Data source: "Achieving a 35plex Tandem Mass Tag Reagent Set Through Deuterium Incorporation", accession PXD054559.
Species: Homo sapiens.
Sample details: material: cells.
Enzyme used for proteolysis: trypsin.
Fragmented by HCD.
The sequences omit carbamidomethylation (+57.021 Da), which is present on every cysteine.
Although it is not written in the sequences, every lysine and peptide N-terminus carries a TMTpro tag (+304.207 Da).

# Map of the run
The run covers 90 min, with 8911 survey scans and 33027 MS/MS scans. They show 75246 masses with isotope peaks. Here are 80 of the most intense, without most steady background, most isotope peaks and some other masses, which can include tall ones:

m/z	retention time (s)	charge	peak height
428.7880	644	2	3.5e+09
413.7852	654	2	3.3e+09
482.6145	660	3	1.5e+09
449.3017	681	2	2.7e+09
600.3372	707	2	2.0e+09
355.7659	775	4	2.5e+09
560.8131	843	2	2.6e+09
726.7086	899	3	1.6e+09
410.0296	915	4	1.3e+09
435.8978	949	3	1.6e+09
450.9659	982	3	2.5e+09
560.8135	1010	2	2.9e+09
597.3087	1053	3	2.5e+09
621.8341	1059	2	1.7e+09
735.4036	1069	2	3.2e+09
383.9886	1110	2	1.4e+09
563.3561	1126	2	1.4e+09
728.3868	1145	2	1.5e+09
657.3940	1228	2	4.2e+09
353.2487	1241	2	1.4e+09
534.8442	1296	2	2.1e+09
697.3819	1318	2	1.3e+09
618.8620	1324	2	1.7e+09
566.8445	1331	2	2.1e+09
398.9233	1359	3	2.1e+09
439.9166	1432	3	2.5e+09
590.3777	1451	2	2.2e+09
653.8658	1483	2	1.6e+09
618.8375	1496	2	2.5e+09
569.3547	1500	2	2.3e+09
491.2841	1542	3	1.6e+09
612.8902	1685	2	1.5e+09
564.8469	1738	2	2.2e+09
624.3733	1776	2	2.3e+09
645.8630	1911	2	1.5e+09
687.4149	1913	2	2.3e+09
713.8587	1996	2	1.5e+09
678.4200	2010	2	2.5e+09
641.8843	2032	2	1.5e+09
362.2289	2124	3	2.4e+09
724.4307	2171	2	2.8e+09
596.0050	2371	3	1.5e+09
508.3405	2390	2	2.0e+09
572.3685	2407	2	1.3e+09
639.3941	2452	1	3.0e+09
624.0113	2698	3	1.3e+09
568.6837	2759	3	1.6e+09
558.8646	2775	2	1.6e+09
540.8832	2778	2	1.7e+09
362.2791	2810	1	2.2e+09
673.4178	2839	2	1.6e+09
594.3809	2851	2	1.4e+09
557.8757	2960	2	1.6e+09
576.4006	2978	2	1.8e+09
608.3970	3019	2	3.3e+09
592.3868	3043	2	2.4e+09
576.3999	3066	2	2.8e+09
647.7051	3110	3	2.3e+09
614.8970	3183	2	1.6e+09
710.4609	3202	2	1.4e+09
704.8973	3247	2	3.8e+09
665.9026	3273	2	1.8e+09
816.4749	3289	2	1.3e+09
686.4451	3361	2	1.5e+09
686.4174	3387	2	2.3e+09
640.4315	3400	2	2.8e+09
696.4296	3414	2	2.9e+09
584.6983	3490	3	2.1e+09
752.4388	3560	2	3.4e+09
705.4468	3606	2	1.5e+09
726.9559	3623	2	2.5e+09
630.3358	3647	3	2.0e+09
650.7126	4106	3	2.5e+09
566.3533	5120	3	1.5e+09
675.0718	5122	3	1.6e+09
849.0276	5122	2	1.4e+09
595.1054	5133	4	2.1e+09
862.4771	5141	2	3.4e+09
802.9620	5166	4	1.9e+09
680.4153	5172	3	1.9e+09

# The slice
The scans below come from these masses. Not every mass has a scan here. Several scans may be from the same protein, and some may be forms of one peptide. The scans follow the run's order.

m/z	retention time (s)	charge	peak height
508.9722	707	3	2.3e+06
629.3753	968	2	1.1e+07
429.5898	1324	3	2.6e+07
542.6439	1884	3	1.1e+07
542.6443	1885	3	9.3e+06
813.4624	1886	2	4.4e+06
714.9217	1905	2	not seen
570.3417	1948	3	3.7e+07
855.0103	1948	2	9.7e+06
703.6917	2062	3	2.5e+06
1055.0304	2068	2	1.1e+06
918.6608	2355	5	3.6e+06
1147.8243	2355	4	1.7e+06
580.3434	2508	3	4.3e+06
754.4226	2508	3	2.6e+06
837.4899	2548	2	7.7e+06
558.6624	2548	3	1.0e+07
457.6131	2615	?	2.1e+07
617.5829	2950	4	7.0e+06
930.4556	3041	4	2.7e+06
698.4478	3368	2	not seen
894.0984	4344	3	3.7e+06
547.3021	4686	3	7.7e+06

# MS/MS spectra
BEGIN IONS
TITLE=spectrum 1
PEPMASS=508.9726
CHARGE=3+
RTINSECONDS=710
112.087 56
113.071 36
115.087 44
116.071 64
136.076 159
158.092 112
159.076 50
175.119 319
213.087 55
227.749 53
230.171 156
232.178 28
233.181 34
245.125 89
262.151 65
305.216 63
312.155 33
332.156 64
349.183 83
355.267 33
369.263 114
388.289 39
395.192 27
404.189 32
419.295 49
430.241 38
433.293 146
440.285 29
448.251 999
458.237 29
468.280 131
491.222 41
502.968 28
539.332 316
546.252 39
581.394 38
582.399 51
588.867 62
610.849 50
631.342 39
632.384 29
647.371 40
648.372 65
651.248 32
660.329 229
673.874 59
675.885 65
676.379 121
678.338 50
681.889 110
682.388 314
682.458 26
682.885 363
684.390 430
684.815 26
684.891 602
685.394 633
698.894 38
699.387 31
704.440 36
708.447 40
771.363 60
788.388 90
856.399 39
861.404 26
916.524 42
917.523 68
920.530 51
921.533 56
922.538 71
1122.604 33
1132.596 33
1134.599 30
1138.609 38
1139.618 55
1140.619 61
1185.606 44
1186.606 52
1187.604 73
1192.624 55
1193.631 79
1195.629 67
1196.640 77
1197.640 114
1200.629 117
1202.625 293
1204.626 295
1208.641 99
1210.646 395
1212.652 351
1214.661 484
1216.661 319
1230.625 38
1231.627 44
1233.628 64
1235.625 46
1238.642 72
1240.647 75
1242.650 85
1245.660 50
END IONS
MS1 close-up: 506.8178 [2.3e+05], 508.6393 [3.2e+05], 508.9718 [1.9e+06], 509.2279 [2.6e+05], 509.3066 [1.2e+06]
Top candidate: KQPDVSSR
Chance of being right: 99%
Alternatives: n/a
Source protein: Msx2-interacting protein (SPEN, Q96T58)
Explained peaks:
y1 175.12
y2 262.15
y3 349.18
y4 448.25
y6 660.33
y7 788.39
b1²⁺ 369.26
b2²⁺ 433.29
b4²⁺ 539.33
b5²⁺ 588.87
b6²⁺ 632.38
y1-NH3 158.09
y2-NH3 245.13
y3-NH3 332.16
y4-H2O 430.24
y5-NH3 546.25
y7-NH3 771.36
parent-H2O³⁺ 502.97
int(PDV) 312.16
imm. R-NH3 112.09
whole tag 305.22

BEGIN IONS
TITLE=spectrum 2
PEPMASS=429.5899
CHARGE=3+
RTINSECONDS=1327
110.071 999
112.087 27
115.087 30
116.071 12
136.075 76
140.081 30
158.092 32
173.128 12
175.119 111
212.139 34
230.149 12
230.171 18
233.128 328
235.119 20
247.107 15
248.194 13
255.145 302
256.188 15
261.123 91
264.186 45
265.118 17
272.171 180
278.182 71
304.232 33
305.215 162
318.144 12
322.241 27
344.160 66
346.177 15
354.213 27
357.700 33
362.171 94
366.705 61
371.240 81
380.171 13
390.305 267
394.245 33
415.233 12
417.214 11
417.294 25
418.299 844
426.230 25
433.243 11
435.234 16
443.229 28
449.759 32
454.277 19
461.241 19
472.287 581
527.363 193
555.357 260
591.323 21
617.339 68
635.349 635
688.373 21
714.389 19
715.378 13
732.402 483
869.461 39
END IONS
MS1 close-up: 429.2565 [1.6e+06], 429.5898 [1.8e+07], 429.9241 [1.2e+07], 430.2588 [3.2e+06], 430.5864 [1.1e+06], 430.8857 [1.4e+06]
Top candidate: LHPYTVPR
Chance of being right: 99%
Alternatives: n/a
Source protein: Msx2-interacting protein (SPEN, Q96T58)
Explained peaks:
y1 175.12
y2 272.17
y3 371.24
y4 472.29
y5 635.35
y6 732.40
y6²⁺ 366.71
y7 869.46
y7²⁺ 435.23
b1 418.30
b2 555.36
b2²⁺ 278.18
y1-NH3 158.09
y2-NH3 255.15
y3-NH3 354.21
y4-H2O 454.28
y5-H2O 617.34
y6-H2O 714.39
y6-NH3 715.38
y6-H2O²⁺ 357.70
y7-H2O²⁺ 426.23
b5-H2O²⁺ 449.76
a1 390.31
a2 527.36
int(PY-CO) 233.13
int(HP) 235.12
int(YT-H2O) 247.11
int(PY) 261.12
int(YT) 265.12
int(PYT-H2O) 344.16
int(PYT) 362.17
int(PYTV) 461.24
imm. H 110.07
imm. R-NH3 112.09
imm. Y 136.08
whole tag 305.22

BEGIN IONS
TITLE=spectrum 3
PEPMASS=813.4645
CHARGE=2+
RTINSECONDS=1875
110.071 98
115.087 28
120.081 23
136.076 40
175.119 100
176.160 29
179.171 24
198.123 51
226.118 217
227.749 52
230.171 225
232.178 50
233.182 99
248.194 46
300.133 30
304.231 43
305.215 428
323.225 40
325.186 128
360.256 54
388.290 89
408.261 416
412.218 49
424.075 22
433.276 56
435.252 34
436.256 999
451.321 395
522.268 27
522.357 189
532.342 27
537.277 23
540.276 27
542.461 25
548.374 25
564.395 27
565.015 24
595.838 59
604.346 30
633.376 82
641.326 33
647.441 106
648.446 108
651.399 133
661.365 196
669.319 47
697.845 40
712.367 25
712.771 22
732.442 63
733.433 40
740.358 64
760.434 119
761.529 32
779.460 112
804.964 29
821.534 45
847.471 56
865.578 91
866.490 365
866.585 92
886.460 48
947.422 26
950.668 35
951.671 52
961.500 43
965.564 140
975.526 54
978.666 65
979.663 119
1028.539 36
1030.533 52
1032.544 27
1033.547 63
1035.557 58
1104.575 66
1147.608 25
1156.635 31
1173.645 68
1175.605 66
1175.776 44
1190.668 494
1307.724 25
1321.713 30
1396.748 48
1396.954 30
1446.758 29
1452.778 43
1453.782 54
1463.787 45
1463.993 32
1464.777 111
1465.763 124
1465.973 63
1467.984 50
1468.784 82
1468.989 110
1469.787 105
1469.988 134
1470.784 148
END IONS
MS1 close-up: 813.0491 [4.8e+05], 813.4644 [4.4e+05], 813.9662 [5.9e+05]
Top candidate: MPQVSQEAK
Chance of being right: 99%
Alternatives: n/a
Source protein: Msx2-interacting protein (SPEN, Q96T58)
Explained peaks:
y1 451.32
y2 522.36
y3 651.40
y4 779.46
y5 866.49
y6 965.56
y8 1190.67
y8²⁺ 595.84
b1 436.26
b3 661.37
b4 760.43
b5 847.47
b6 975.53
b7 1104.58
b8 1175.61
y8-NH3 1173.65
a1 408.26
a3 633.38
a4 732.44
a8 1147.61
int(PQ-CO) 198.12
int(PQ) 226.12
int(PQV) 325.19
int(PQVS) 412.22
int(PQVSQ) 540.28
int(PQVSQE) 669.32
whole tag 305.22

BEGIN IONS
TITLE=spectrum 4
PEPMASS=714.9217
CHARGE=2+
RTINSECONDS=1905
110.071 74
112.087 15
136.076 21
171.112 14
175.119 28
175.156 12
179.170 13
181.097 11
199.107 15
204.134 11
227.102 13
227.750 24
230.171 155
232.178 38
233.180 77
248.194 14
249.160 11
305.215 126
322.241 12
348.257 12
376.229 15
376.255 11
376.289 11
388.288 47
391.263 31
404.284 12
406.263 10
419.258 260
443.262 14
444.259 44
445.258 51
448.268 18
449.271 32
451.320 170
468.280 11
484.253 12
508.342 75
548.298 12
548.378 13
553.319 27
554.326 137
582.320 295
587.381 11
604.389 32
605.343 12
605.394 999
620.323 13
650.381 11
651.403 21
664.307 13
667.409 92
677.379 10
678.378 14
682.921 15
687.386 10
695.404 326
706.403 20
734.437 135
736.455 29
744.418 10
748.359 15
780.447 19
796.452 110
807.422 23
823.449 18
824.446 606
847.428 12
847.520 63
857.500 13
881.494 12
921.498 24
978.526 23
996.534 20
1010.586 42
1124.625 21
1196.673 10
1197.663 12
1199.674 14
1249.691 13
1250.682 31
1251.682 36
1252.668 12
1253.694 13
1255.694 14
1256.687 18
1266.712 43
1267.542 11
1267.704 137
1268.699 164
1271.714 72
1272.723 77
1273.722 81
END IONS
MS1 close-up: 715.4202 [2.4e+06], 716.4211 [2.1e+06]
Top candidate: NYLEPGK
Chance of being right: 99%
Alternatives: n/a
Source protein: Sarcoplasmic/endoplasmic reticulum calcium ATPase 2 (ATP2A2, P16615)
Explained peaks:
y1 451.32
y2 508.34
y3 605.39
y4 734.44
y5 847.52
y6 1010.59
b1 419.26
b2 582.32
b3 695.40
b4 824.45
b5 921.50
b6 978.53
y3-H2O 587.38
b3-NH3 678.38
b4-NH3 807.42
a1 391.26
a2 554.33
a3 667.41
a4 796.45
parent-NH3²⁺ 706.40
int(EP-CO) 199.11
int(EP) 227.10
imm. Y 136.08
whole tag 305.22

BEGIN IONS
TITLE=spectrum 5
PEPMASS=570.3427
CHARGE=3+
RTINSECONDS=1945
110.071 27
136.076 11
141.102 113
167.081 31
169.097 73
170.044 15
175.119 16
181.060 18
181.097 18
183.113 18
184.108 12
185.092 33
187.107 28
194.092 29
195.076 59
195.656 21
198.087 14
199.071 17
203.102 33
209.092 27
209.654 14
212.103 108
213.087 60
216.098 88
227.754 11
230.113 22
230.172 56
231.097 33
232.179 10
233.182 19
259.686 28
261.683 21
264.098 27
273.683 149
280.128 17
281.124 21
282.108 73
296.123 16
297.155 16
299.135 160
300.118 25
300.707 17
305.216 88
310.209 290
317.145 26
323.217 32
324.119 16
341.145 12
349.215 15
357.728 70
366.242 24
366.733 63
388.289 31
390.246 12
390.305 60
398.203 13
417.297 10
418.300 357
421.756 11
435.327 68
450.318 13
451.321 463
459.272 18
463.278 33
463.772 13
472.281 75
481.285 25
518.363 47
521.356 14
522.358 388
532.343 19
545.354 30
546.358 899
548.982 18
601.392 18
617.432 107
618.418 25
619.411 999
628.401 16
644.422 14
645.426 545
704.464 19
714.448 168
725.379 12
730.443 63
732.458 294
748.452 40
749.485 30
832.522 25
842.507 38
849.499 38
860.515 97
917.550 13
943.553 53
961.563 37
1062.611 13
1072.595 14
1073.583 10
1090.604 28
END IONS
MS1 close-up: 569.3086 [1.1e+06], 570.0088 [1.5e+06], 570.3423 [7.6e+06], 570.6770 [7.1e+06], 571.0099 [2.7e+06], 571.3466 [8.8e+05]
Top candidate: LQVSQTEPAK
Chance of being right: 99%
Alternatives: n/a
Source protein: Msx2-interacting protein (SPEN, Q96T58)
Explained peaks:
y1 451.32
y2 522.36
y2²⁺ 261.68
y3 619.41
y3²⁺ 310.21
y4 748.45
y5 849.50
b1 418.30
b2 546.36
b3 645.43
b4 732.46
b5 860.52
b6 961.56
b7 1090.60
y4-H2O 730.44
b3-NH3 628.40
b4-H2O 714.45
b5-H2O 842.51
b6-H2O 943.55
b7-H2O 1072.60
b7-NH3 1073.58
a1 390.31
a2 518.36
a3 617.43
a4 704.46
a5 832.52
a7 1062.61
int(PA-CO) 141.10
int(PA) 169.10
int(VS) 187.11
int(SQ-H2O) 198.09
int(TE-CO) 203.10
int(QT-H2O) 212.10
int(TE-H2O) 213.09
int(SQ) 216.10
int(QT) 230.11
int(TE) 231.10
int(SQT-H2O) 299.14
int(SQT) 317.15
whole tag 305.22

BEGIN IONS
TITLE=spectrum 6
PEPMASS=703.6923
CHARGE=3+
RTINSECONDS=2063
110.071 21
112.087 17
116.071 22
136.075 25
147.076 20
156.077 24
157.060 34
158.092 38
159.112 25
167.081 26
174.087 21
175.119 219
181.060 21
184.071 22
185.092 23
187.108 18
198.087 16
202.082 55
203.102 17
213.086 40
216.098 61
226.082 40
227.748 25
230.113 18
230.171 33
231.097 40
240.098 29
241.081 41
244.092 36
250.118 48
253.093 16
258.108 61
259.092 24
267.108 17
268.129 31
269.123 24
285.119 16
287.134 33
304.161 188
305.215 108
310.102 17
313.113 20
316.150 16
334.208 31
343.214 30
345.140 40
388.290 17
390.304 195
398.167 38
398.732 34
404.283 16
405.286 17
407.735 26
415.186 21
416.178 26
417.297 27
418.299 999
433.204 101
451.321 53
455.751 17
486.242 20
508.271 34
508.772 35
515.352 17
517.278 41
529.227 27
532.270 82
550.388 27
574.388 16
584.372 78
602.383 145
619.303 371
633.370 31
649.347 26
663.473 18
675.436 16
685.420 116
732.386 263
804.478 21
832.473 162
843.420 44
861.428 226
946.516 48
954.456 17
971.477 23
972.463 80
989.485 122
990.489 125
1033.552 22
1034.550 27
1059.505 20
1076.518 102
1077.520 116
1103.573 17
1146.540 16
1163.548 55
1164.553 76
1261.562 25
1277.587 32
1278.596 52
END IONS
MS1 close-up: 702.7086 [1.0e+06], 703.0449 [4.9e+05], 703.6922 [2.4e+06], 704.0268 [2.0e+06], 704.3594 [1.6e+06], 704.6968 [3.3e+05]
Top candidate: IPSTENSSQEISVEER
Chance of being right: 99%
Alternatives: n/a
Source protein: Msx2-interacting protein (SPEN, Q96T58)
Explained peaks:
y1 175.12
y2 304.16
y3 433.20
y4 532.27
y5 619.30
y6 732.39
y7 861.43
y8 989.49
y9 1076.52
y10 1163.55
y11 1277.59
b1 418.30
b2 515.35
b3 602.38
b5 832.47
b6 946.52
b7 1033.55
y1-NH3 158.09
y2-NH3 287.13
y3-NH3 416.18
y7-H2O 843.42
y8-H2O 971.48
y8-NH3 972.46
y8-H2O²⁺ 486.24
y9-NH3 1059.51
b3-H2O 584.37
b4-H2O 685.42
a1 390.30
a3 574.39
a5 804.48
int(SV-CO) 159.11
int(PS-H2O) 167.08
int(NS-CO) 174.09
int(NS-H2O) 184.07
int(PS) 185.09
int(SV) 187.11
int(SQ-H2O) 198.09
int(NS) 202.08
int(TE-CO) 203.10
int(TE-H2O) 213.09
int(SQ) 216.10
int(EN-H2O) 226.08
int(QE-CO) 230.11
int(TE) 231.10
int(QE-H2O) 240.10
int(EE-H2O) 241.08
int(EN) 244.09
int(QE) 258.11
int(EE) 259.09
int(SVE) 316.15
int(TEN) 345.14
int(PSTEN) 529.23
imm. R-NH3 112.09
whole tag 305.22
y8 isotope 990.49
b7 isotope 1034.55
y9 isotope 1077.52
y10 isotope 1164.55

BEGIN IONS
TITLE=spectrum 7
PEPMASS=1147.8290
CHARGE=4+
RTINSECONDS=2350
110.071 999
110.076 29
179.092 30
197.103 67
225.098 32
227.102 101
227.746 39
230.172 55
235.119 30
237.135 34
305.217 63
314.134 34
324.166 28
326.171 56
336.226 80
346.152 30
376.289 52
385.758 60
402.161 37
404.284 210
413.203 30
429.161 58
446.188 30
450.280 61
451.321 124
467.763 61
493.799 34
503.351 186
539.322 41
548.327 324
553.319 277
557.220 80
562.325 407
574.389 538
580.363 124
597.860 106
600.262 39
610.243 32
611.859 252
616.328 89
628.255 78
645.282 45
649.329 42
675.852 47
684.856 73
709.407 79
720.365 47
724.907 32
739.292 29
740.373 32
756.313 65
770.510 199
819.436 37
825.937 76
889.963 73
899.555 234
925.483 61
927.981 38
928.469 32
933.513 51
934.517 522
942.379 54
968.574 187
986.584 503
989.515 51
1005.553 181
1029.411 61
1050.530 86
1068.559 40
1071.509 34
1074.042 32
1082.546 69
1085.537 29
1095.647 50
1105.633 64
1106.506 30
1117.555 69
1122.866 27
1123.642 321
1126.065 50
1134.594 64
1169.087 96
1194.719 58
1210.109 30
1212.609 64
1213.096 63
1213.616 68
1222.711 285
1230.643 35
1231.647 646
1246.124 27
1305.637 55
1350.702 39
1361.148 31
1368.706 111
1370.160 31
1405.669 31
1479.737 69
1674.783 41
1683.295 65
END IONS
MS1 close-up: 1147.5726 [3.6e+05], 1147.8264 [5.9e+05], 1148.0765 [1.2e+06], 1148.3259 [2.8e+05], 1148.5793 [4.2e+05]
Top candidate: VVAPVESHVPESN(deam)QAQGESPAANEGTTVQHPEAPQEEK picked at isotope +1
Chance of being right: 85%
Alternatives: n/a
Source protein: Msx2-interacting protein (SPEN, Q96T58)
Explained peaks:
y1 451.32
y2 580.36
y3 709.41
y5 934.52
y5²⁺ 467.76
y6 1005.55
y7 1134.59
y8 1231.65
y8²⁺ 616.33
y9 1368.71
y9²⁺ 684.86
y14²⁺ 927.98
y19²⁺ 1169.09
y20²⁺ 1212.61
y22²⁺ 1305.64
y29²⁺ 1683.30
b1 404.28
b2 503.35
b3 574.39
b5 770.51
b6 899.56
b7 986.58
b8 1123.64
b8²⁺ 562.33
b9 1222.71
b9²⁺ 611.86
b11²⁺ 724.91
b13²⁺ 825.94
b14²⁺ 889.96
b15²⁺ 925.48
b16²⁺ 989.52
b18²⁺ 1082.55
b19²⁺ 1126.07
b21²⁺ 1210.11
y9-H2O 1350.70
y9-H2O²⁺ 675.85
y10-NH3 1479.74
y10-NH3²⁺ 740.37
y23-NH3²⁺ 1361.15
y29-NH3²⁺ 1674.78
b7-H2O 968.57
b8-H2O 1105.63
b8-H2O²⁺ 553.32
b18-NH3²⁺ 1074.04
a1 376.29
a8 1095.65
a9 1194.72
int(SH-CO) 197.10
int(SH) 225.10
int(PE) 227.10
int(HP) 235.12
int(HV) 237.14
int(PES) 314.13
int(SHV) 324.17
int(PVE) 326.17
int(SN(deam)QA) 402.16
int(PVES) 413.20
int(PESN(deam)) 429.16
int(PESN(deam)Q) 557.22
int(PESN(deam)QA) 628.26
int(PVESHV) 649.33
imm. H 110.07
whole tag 305.22

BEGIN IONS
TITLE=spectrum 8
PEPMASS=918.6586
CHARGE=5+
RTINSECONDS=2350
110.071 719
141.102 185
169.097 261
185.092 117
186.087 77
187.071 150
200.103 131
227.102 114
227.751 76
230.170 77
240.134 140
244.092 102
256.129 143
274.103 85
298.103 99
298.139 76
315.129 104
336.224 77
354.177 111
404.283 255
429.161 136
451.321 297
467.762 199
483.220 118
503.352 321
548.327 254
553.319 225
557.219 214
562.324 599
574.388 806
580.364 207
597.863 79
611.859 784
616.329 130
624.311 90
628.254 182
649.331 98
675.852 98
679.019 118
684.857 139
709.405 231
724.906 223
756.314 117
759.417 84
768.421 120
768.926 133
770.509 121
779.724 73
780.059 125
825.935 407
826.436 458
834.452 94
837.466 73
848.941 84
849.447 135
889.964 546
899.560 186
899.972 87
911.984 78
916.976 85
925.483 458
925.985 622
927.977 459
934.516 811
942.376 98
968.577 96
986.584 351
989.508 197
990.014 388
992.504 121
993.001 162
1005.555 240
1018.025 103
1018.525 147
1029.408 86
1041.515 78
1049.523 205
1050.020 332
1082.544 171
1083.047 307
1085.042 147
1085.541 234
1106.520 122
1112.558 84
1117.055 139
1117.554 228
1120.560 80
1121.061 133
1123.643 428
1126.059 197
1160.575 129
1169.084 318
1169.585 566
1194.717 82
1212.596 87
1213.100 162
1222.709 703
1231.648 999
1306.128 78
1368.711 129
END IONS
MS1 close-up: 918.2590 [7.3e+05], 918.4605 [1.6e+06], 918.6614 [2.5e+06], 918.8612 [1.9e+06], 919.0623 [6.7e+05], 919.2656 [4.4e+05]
Top candidate: VVAPVESHVPESN(deam)QAQGESPAANEGTTVQHPEAPQEEK picked at isotope +2
Chance of being right: 90%
Alternatives: n/a
Source protein: Msx2-interacting protein (SPEN, Q96T58)
Explained peaks:
y1 451.32
y2 580.36
y3 709.41
y4 837.47
y5 934.52
y5²⁺ 467.76
y6 1005.56
y8 1231.65
y8²⁺ 616.33
y9 1368.71
y9²⁺ 684.86
y12²⁺ 848.94
y14²⁺ 927.98
y15²⁺ 992.50
y16²⁺ 1049.52
y17²⁺ 1085.04
y18²⁺ 1120.56
y19²⁺ 1169.08
y19³⁺ 779.72
y20²⁺ 1212.60
b1 404.28
b2 503.35
b3 574.39
b5 770.51
b6 899.56
b7 986.58
b8 1123.64
b8²⁺ 562.32
b9 1222.71
b9²⁺ 611.86
b11²⁺ 724.91
b12²⁺ 768.42
b13²⁺ 825.94
b14²⁺ 889.96
b15²⁺ 925.48
b16²⁺ 989.51
b17²⁺ 1018.03
b18²⁺ 1082.54
b19²⁺ 1126.06
y9-H2O²⁺ 675.85
y19-NH3²⁺ 1160.58
b7-H2O 968.58
b8-H2O²⁺ 553.32
b12-H2O²⁺ 759.42
b15-NH3²⁺ 916.98
b19-H2O²⁺ 1117.06
a9 1194.72
int(AP-CO) 141.10
int(AP) 169.10
int(SP) 185.09
int(QG) 186.09
int(GE) 187.07
int(QA) 200.10
int(PE) 227.10
int(PAA) 240.13
int(N(deam)Q) 244.09
int(SPA) 256.13
int(GES) 274.10
int(PEA) 298.14
int(N(deam)QA) 315.13
int(PAAN) 354.18
int(PESN(deam)) 429.16
int(PAANE) 483.22
int(PESN(deam)Q) 557.22
int(PESN(deam)QA) 628.25
int(PVESHV) 649.33
imm. H 110.07
b12²⁺ isotope 768.93
y19³⁺ isotope 780.06
b13²⁺ isotope 826.44
y12²⁺ isotope 849.45
b15²⁺ isotope 925.99
b16²⁺ isotope 990.01
y15²⁺ isotope 993.00
b17²⁺ isotope 1018.53
y16²⁺ isotope 1050.02
b18²⁺ isotope 1083.05
y17²⁺ isotope 1085.54
b19-H2O²⁺ isotope 1117.55
y18²⁺ isotope 1121.06
y19²⁺ isotope 1169.59
y20²⁺ isotope 1213.10

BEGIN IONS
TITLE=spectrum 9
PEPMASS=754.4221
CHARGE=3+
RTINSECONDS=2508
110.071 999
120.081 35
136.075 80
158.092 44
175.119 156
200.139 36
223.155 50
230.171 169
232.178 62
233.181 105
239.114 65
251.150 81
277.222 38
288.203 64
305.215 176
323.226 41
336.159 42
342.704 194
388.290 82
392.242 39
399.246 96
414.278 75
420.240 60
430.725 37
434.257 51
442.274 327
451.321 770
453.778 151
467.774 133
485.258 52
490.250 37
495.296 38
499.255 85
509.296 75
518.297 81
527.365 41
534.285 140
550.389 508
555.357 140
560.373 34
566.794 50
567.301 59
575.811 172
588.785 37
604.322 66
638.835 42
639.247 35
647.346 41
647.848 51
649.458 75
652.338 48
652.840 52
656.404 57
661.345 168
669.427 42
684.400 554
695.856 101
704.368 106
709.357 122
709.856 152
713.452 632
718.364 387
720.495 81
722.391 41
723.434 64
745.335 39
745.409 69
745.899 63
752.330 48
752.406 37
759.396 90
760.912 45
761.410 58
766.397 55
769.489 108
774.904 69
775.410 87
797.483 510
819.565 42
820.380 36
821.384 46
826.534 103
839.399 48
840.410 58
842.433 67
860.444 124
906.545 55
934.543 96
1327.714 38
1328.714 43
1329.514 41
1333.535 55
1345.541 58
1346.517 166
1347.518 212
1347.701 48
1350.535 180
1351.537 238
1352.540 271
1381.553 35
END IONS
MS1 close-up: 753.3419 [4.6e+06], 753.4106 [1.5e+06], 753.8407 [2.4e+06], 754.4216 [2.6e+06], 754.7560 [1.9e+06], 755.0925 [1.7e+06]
Top candidate: HIELHTDGNNIYVK
Chance of being right: 99%
Alternatives: n/a
Source protein: Zinc finger protein 800 (ZNF800, Q2TB10)
Explained peaks:
y1 451.32
y2 550.39
y3 713.45
y4 826.53
y9 1327.71
b1 442.27
b2 555.36
b3 684.40
b3²⁺ 342.70
b4 797.48
b4²⁺ 399.25
b5 934.54
b5²⁺ 467.77
b6²⁺ 518.30
b7²⁺ 575.81
b8²⁺ 604.32
b9²⁺ 661.35
b10²⁺ 718.36
b11²⁺ 774.90
b6-H2O²⁺ 509.30
b9-H2O²⁺ 652.34
b10-H2O²⁺ 709.36
b10-NH3²⁺ 709.86
b11-NH3²⁺ 766.40
a1 414.28
a2 527.37
a3 656.40
a4 769.49
a5 906.55
int(LH-CO) 223.16
int(HT) 239.11
int(LH) 251.15
imm. H 110.07
imm. Y 136.08
whole tag 305.22
b9-H2O²⁺ isotope 652.84
b11²⁺ isotope 775.41
y9 isotope 1328.71

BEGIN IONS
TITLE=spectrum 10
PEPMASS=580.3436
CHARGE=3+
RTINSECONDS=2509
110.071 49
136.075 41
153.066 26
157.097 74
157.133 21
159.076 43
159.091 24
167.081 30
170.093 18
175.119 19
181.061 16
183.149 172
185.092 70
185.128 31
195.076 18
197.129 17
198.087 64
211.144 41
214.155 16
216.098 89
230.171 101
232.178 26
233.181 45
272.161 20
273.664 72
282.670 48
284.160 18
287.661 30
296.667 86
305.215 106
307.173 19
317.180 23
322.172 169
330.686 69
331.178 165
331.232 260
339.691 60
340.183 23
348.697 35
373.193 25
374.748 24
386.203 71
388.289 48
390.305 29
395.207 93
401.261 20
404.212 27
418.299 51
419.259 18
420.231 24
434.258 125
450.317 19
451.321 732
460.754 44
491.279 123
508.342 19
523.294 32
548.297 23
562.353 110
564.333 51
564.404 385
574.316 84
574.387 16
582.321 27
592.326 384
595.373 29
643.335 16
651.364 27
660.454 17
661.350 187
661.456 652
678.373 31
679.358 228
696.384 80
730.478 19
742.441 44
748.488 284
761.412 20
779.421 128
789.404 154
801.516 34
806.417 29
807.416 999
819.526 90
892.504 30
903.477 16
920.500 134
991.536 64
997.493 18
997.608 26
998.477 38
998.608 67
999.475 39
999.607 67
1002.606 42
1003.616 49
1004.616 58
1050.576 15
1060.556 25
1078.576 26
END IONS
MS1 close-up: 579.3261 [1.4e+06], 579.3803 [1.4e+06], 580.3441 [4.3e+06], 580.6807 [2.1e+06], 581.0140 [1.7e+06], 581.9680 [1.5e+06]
Top candidate: EGTSQLASPLK
Chance of being right: 99%
Alternatives: n/a
Source protein: 1-phosphatidylinositol 4,5-bisphosphate phosphodiesterase eta-1 (PLCH1, Q4KWH8)
Explained peaks:
y1 451.32
y2 564.40
y3 661.46
y3²⁺ 331.23
y4 748.49
y4²⁺ 374.75
y5 819.53
b1 434.26
b2 491.28
b3 592.33
b4 679.36
b5 807.42
b6 920.50
b7 991.54
b8 1078.58
y4-H2O 730.48
y5-H2O 801.52
y5-H2O²⁺ 401.26
b3-H2O 574.32
b4-H2O 661.35
b5-H2O 789.40
b6-NH3 903.48
b8-H2O 1060.56
a3 564.33
a4 651.36
a5 779.42
a6 892.50
a8 1050.58
int(SP-CO) 157.10
int(LA-CO) 157.13
int(GT) 159.08
int(SP-H2O) 167.08
int(PL-CO) 183.15
int(SP) 185.09
int(LA) 185.13
int(SQ-H2O) 198.09
int(PL) 211.14
int(SQ) 216.10
int(LAS) 272.16
whole tag 305.22

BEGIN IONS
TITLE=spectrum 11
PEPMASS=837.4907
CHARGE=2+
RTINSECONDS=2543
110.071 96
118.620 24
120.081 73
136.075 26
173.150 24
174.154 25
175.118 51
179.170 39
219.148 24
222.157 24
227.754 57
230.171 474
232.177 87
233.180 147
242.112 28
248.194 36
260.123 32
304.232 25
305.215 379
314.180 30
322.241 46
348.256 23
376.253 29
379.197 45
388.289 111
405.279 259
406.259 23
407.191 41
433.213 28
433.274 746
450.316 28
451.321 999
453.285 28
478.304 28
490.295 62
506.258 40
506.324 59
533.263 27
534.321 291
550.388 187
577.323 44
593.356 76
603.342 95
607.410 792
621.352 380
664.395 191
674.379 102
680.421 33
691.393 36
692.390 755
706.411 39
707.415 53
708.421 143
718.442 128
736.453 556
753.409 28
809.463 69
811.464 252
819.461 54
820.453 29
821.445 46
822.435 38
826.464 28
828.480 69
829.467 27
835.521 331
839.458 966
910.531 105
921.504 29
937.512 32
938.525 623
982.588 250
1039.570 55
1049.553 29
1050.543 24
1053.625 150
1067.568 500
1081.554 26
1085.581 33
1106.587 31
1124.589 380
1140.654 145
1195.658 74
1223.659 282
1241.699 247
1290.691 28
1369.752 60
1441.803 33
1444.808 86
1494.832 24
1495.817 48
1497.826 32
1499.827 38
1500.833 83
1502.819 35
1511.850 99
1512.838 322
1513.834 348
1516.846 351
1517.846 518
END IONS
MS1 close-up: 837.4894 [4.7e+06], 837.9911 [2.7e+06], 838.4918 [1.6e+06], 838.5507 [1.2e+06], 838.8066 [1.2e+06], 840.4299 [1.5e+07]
Top candidate: QTSAFVEGVK
Chance of being right: 99%
Alternatives: n/a
Source protein: tRNA pseudouridine(38/39) synthase (PUS3, Q9BZE2)
Explained peaks:
y1 451.32
y2 550.39
y3 607.41
y4 736.45
y5 835.52
y6 982.59
y7 1053.63
y8 1140.65
y9 1241.70
b1 433.27
b2 534.32
b3 621.35
b4 692.39
b5 839.46
b6 938.53
b7 1067.57
b8 1124.59
b9 1223.66
y4-H2O 718.44
b3-H2O 603.34
b4-H2O 674.38
b5-H2O 821.45
b5-NH3 822.44
b6-NH3 921.50
b7-H2O 1049.55
b7-NH3 1050.54
b8-H2O 1106.59
a1 405.28
a2 506.32
a3 593.36
a4 664.40
a5 811.46
a6 910.53
a7 1039.57
a9 1195.66
parent-H2O²⁺ 828.48
int(TSA-H2O) 242.11
int(TSA) 260.12
int(TSAF) 407.19
imm. F 120.08
whole tag 305.22

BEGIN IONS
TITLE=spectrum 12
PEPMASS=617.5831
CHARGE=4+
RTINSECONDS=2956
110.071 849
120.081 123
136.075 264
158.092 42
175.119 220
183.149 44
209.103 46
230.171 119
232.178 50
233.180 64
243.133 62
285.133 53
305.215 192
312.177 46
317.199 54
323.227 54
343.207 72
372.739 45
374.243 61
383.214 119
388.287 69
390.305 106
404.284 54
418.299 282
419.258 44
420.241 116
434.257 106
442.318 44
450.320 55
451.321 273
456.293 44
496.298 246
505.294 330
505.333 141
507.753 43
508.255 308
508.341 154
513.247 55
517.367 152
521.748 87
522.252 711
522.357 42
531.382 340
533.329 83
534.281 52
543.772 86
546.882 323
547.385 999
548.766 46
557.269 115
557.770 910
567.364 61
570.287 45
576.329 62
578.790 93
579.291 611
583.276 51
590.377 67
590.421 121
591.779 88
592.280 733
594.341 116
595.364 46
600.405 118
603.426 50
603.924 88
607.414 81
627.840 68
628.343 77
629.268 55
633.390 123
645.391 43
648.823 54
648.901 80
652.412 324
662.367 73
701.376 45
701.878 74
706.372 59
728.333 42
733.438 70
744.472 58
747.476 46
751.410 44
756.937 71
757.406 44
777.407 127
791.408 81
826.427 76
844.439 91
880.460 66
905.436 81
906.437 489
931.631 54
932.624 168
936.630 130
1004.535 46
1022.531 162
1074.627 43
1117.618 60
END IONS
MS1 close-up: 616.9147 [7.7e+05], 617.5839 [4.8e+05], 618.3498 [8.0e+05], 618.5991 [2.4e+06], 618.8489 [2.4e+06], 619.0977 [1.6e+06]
Top candidate: NDTAAVQLHFVSGNNVLAHR
Chance of being right: 99%
Alternatives: n/a
Source protein: Msx2-interacting protein (SPEN, Q96T58)
Explained peaks:
y1 175.12
y2 312.18
y3 383.21
y4 496.30
y5 595.36
y8 880.46
b1 419.26
b2 534.28
b4 706.37
b5 777.41
b7 1004.54
b8 1117.62
b9²⁺ 627.84
b10²⁺ 701.38
y1-NH3 158.09
imm. H 110.07
imm. F 120.08
whole tag 305.22
b9²⁺ isotope 628.34
b10²⁺ isotope 701.88

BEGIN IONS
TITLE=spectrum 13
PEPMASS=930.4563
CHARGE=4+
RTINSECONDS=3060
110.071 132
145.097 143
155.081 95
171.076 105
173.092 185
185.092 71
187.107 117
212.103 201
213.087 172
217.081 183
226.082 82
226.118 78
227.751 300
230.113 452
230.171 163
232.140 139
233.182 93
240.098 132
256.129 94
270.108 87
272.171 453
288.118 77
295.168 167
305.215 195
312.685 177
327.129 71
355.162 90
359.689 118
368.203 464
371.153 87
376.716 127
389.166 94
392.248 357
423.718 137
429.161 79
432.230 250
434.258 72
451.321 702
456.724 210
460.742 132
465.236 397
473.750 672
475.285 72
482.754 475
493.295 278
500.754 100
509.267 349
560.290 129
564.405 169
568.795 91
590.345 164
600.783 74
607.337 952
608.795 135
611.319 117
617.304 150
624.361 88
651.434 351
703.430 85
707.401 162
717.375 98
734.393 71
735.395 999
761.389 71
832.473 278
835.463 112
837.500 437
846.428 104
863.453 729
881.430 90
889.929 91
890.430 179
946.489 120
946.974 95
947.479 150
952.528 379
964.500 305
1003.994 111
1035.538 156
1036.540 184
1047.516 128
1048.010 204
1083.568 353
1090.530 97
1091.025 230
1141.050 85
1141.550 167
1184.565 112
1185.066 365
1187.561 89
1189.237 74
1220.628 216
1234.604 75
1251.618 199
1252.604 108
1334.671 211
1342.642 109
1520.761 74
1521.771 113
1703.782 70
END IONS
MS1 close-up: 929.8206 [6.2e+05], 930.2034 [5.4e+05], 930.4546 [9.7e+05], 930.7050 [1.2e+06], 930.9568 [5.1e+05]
Top candidate: STNQQTATDVSTSSNIEESVNHMDGESLK picked at isotope +1
Chance of being right: 35%
Alternatives: STNQQTATDVSTSSN(deam)IEESVNHMDGESLK, 15%; STNQQTATDVSTSSNIEESVN(deam)HMDGESLK, 10%
Source protein: MORC family CW-type zinc finger protein 3 (MORC3, Q14149), if the peptide is right
Explained peaks for the first candidate:
y1 451.32
y2 564.41
y3 651.43
y5 837.50
y6 952.53
y7 1083.57
y8 1220.63
y9 1334.67
y10²⁺ 717.38
y11 1520.76
y13²⁺ 889.93
y17²⁺ 1090.53
y18²⁺ 1141.05
y19²⁺ 1184.57
b1 392.25
b2 493.30
b3 607.34
b4 735.40
b5 863.45
b6 964.50
b7 1035.54
b9 1251.62
b2-H2O 475.29
b5-NH3 846.43
b6-NH3 947.48
a4 707.40
a5 835.46
int(TA-CO) 145.10
int(TA-H2O) 155.08
int(TA) 173.09
int(VS) 187.11
int(QT-H2O) 212.10
int(TD) 217.08
int(QT) 230.11
int(ATD-H2O) 270.11
int(ATD) 288.12
int(TATD) 389.17
imm. H 110.07
whole tag 305.22
y13²⁺ isotope 890.43
b7 isotope 1036.54
y17²⁺ isotope 1091.03
y18²⁺ isotope 1141.55
y19²⁺ isotope 1185.07
y11 isotope 1521.77

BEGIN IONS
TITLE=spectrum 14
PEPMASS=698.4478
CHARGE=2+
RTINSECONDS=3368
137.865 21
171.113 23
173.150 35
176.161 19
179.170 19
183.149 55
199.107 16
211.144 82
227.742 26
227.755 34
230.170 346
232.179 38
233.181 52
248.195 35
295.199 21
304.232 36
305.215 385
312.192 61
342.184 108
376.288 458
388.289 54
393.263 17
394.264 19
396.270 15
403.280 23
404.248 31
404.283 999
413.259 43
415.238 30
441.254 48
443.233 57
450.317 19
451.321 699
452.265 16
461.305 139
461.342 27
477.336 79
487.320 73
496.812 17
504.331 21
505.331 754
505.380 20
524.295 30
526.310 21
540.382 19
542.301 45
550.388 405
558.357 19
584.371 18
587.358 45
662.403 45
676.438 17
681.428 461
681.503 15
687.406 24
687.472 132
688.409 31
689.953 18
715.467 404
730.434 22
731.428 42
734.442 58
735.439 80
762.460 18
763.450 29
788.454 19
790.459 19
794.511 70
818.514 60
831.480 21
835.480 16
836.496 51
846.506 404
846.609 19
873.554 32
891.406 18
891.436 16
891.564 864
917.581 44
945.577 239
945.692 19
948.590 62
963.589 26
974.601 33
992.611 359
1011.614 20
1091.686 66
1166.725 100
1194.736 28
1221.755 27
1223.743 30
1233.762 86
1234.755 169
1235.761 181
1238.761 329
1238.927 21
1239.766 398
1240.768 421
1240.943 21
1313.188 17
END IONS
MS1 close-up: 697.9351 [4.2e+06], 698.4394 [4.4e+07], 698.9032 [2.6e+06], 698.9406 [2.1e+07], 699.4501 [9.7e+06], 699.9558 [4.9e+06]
Top candidate: VTPLMVK
Chance of being right: 99%
Alternatives: n/a
Source protein: Selenide, water dikinase 2 (SEPHS2, Q99611)
Explained peaks:
y1 451.32
y2 550.39
y3 681.43
y4 794.51
y5 891.56
y6 992.61
y6²⁺ 496.81
b1 404.28
b2 505.33
b4 715.47
b5 846.51
b6 945.58
y6-H2O 974.60
b2-H2O 487.32
b3-H2O 584.37
a1 376.29
a2 477.34
a4 687.47
a5 818.51
a6 917.58
int(TP-CO) 171.11
int(PL-CO) 183.15
int(TP) 199.11
int(PL) 211.14
int(TPL) 312.19
int(PLM) 342.18
int(PLMV) 441.25
int(TPLM) 443.23
whole tag 305.22

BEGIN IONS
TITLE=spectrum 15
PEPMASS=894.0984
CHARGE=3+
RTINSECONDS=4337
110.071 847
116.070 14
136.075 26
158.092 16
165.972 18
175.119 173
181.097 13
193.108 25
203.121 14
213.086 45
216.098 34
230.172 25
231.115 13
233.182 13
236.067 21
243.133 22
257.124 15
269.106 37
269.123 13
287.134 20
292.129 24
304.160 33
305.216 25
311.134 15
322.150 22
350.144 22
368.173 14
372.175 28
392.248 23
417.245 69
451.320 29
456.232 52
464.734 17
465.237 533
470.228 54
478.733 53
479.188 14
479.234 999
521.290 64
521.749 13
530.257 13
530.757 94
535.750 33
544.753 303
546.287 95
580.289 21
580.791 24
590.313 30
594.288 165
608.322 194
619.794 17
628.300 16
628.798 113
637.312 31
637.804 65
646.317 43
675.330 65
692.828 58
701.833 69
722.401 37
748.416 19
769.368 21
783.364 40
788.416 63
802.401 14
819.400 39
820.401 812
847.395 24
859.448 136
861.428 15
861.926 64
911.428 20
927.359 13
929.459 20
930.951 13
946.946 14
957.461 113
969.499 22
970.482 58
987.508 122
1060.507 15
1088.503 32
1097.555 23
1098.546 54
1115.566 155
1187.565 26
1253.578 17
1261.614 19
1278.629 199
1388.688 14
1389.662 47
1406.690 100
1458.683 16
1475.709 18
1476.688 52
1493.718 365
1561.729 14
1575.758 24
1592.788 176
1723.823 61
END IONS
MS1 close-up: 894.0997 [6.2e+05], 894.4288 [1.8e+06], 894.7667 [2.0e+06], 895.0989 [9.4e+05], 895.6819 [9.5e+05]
Top candidate: SESPDHMVSQYQQALEEIER
Chance of being right: 99%
Alternatives: n/a
Source protein: MORC family CW-type zinc finger protein 3 (MORC3, Q14149)
Explained peaks:
y1 175.12
y2 304.16
y3 417.25
y4 546.29
y5 675.33
y6 788.42
y7 859.45
y8 987.51
y9 1115.57
y10 1278.63
y11 1406.69
y12 1493.72
y13 1592.79
y14 1723.82
y15²⁺ 930.95
b1 392.25
b2 521.29
b3 608.32
b5 820.40
b6 957.46
b6²⁺ 479.23
b7 1088.50
b7²⁺ 544.75
b8 1187.57
b8²⁺ 594.29
b9²⁺ 637.80
b10²⁺ 701.83
b11²⁺ 783.36
b12²⁺ 847.40
b13²⁺ 911.43
b14²⁺ 946.95
b19²⁺ 1253.58
y1-NH3 158.09
y2-NH3 287.13
y8-H2O 969.50
y8-NH3 970.48
y9-H2O 1097.56
y9-NH3 1098.55
y10-NH3 1261.61
y11-H2O 1388.69
y11-NH3 1389.66
y12-H2O 1475.71
y12-NH3 1476.69
y13-NH3 1575.76
b3-H2O 590.31
b6-H2O²⁺ 470.23
b7-H2O²⁺ 535.75
b9-H2O²⁺ 628.80
b10-H2O²⁺ 692.83
a6 929.46
a7 1060.51
int(MV-CO) 203.12
int(PD) 213.09
int(SQ) 216.10
int(MV) 231.12
int(LE) 243.13
int(QQ) 257.12
int(HM) 269.11
int(QY) 292.13
int(PDH) 350.14
int(HMV) 368.17
int(LEE) 372.18
imm. H 110.07
imm. Y 136.08
whole tag 305.22

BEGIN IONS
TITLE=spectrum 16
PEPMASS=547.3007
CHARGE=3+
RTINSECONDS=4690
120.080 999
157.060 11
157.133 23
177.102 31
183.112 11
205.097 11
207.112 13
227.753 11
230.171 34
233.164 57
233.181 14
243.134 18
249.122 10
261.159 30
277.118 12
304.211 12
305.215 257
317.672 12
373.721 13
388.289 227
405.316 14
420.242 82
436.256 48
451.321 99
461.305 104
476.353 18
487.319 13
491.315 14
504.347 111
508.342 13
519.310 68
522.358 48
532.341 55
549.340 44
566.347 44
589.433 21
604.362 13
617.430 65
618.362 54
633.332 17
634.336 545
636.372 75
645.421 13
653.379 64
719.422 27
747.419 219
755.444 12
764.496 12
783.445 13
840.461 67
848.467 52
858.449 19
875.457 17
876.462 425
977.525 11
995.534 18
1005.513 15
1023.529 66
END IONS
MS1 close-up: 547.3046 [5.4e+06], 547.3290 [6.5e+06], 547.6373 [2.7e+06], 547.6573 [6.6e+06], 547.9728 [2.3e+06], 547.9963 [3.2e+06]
Top candidate: MLSFGFSDK
Chance of being right: 90%
Alternatives: n/a
Source protein: MORC family CW-type zinc finger protein 3 (MORC3, Q14149)
Explained peaks:
y1 451.32
y2 566.35
y3 653.38
b1 436.26
b2 549.34
b3 636.37
b4 783.45
b5 840.46
b3-H2O 618.36
a4 755.44
imm. F 120.08
whole tag 305.22

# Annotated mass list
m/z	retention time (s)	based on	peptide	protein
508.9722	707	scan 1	KQPDVSSR	SPEN
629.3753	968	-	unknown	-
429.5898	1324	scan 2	LHPYTVPR	SPEN
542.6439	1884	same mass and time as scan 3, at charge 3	MPQVSQEAK	SPEN
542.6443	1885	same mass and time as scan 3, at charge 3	MPQVSQEAK	SPEN
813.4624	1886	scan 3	MPQVSQEAK	SPEN
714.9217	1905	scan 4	NYLEPGK	ATP2A2
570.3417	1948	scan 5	LQVSQTEPAK	SPEN
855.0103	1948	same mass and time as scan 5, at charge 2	LQVSQTEPAK	SPEN
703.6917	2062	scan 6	IPSTENSSQEISVEER	SPEN
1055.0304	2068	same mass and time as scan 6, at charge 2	IPSTENSSQEISVEER	SPEN
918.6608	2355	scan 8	VVAPVESHVPESN(deam)QAQGESPAANEGTTVQHPEAPQEEK picked at isotope +2	SPEN
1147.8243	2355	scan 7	VVAPVESHVPESN(deam)QAQGESPAANEGTTVQHPEAPQEEK picked at isotope +1	SPEN
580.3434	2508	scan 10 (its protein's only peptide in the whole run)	EGTSQLASPLK	PLCH1 (rests on one peptide)
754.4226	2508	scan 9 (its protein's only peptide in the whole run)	HIELHTDGNNIYVK	ZNF800 (rests on one peptide)
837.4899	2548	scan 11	QTSAFVEGVK	PUS3
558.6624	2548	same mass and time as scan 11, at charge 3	QTSAFVEGVK	PUS3
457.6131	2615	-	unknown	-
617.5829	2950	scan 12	NDTAAVQLHFVSGNNVLAHR	SPEN
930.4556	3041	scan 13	STNQQTATDVSTSSNIEESVNHMDGESLK picked at isotope +1 (only a guess)	MORC3, if the peptide is right
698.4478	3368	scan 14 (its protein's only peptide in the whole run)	VTPLMVK	SEPHS2 (rests on one peptide)
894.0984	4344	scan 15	SESPDHMVSQYQQALEEIER	MORC3
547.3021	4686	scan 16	MLSFGFSDK	MORC3

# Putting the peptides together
- Scans 1, 2, 3, 5, 6, 7, 8 and 12: 7 peptides of Msx2-interacting protein (SPEN, Q96T58). These scans cover residues 917-926, 1018-1025, 2348-2385, 2405-2420, 3186-3193, 3385-3393 and 3517-3536 of its 3664 residues.
- Scans 15 and 16: 2 peptides of MORC family CW-type zinc finger protein 3 (MORC3, Q14149). These scans cover residues 80-88 and 763-782 of its 939 residues. Scan 13 may belong here too.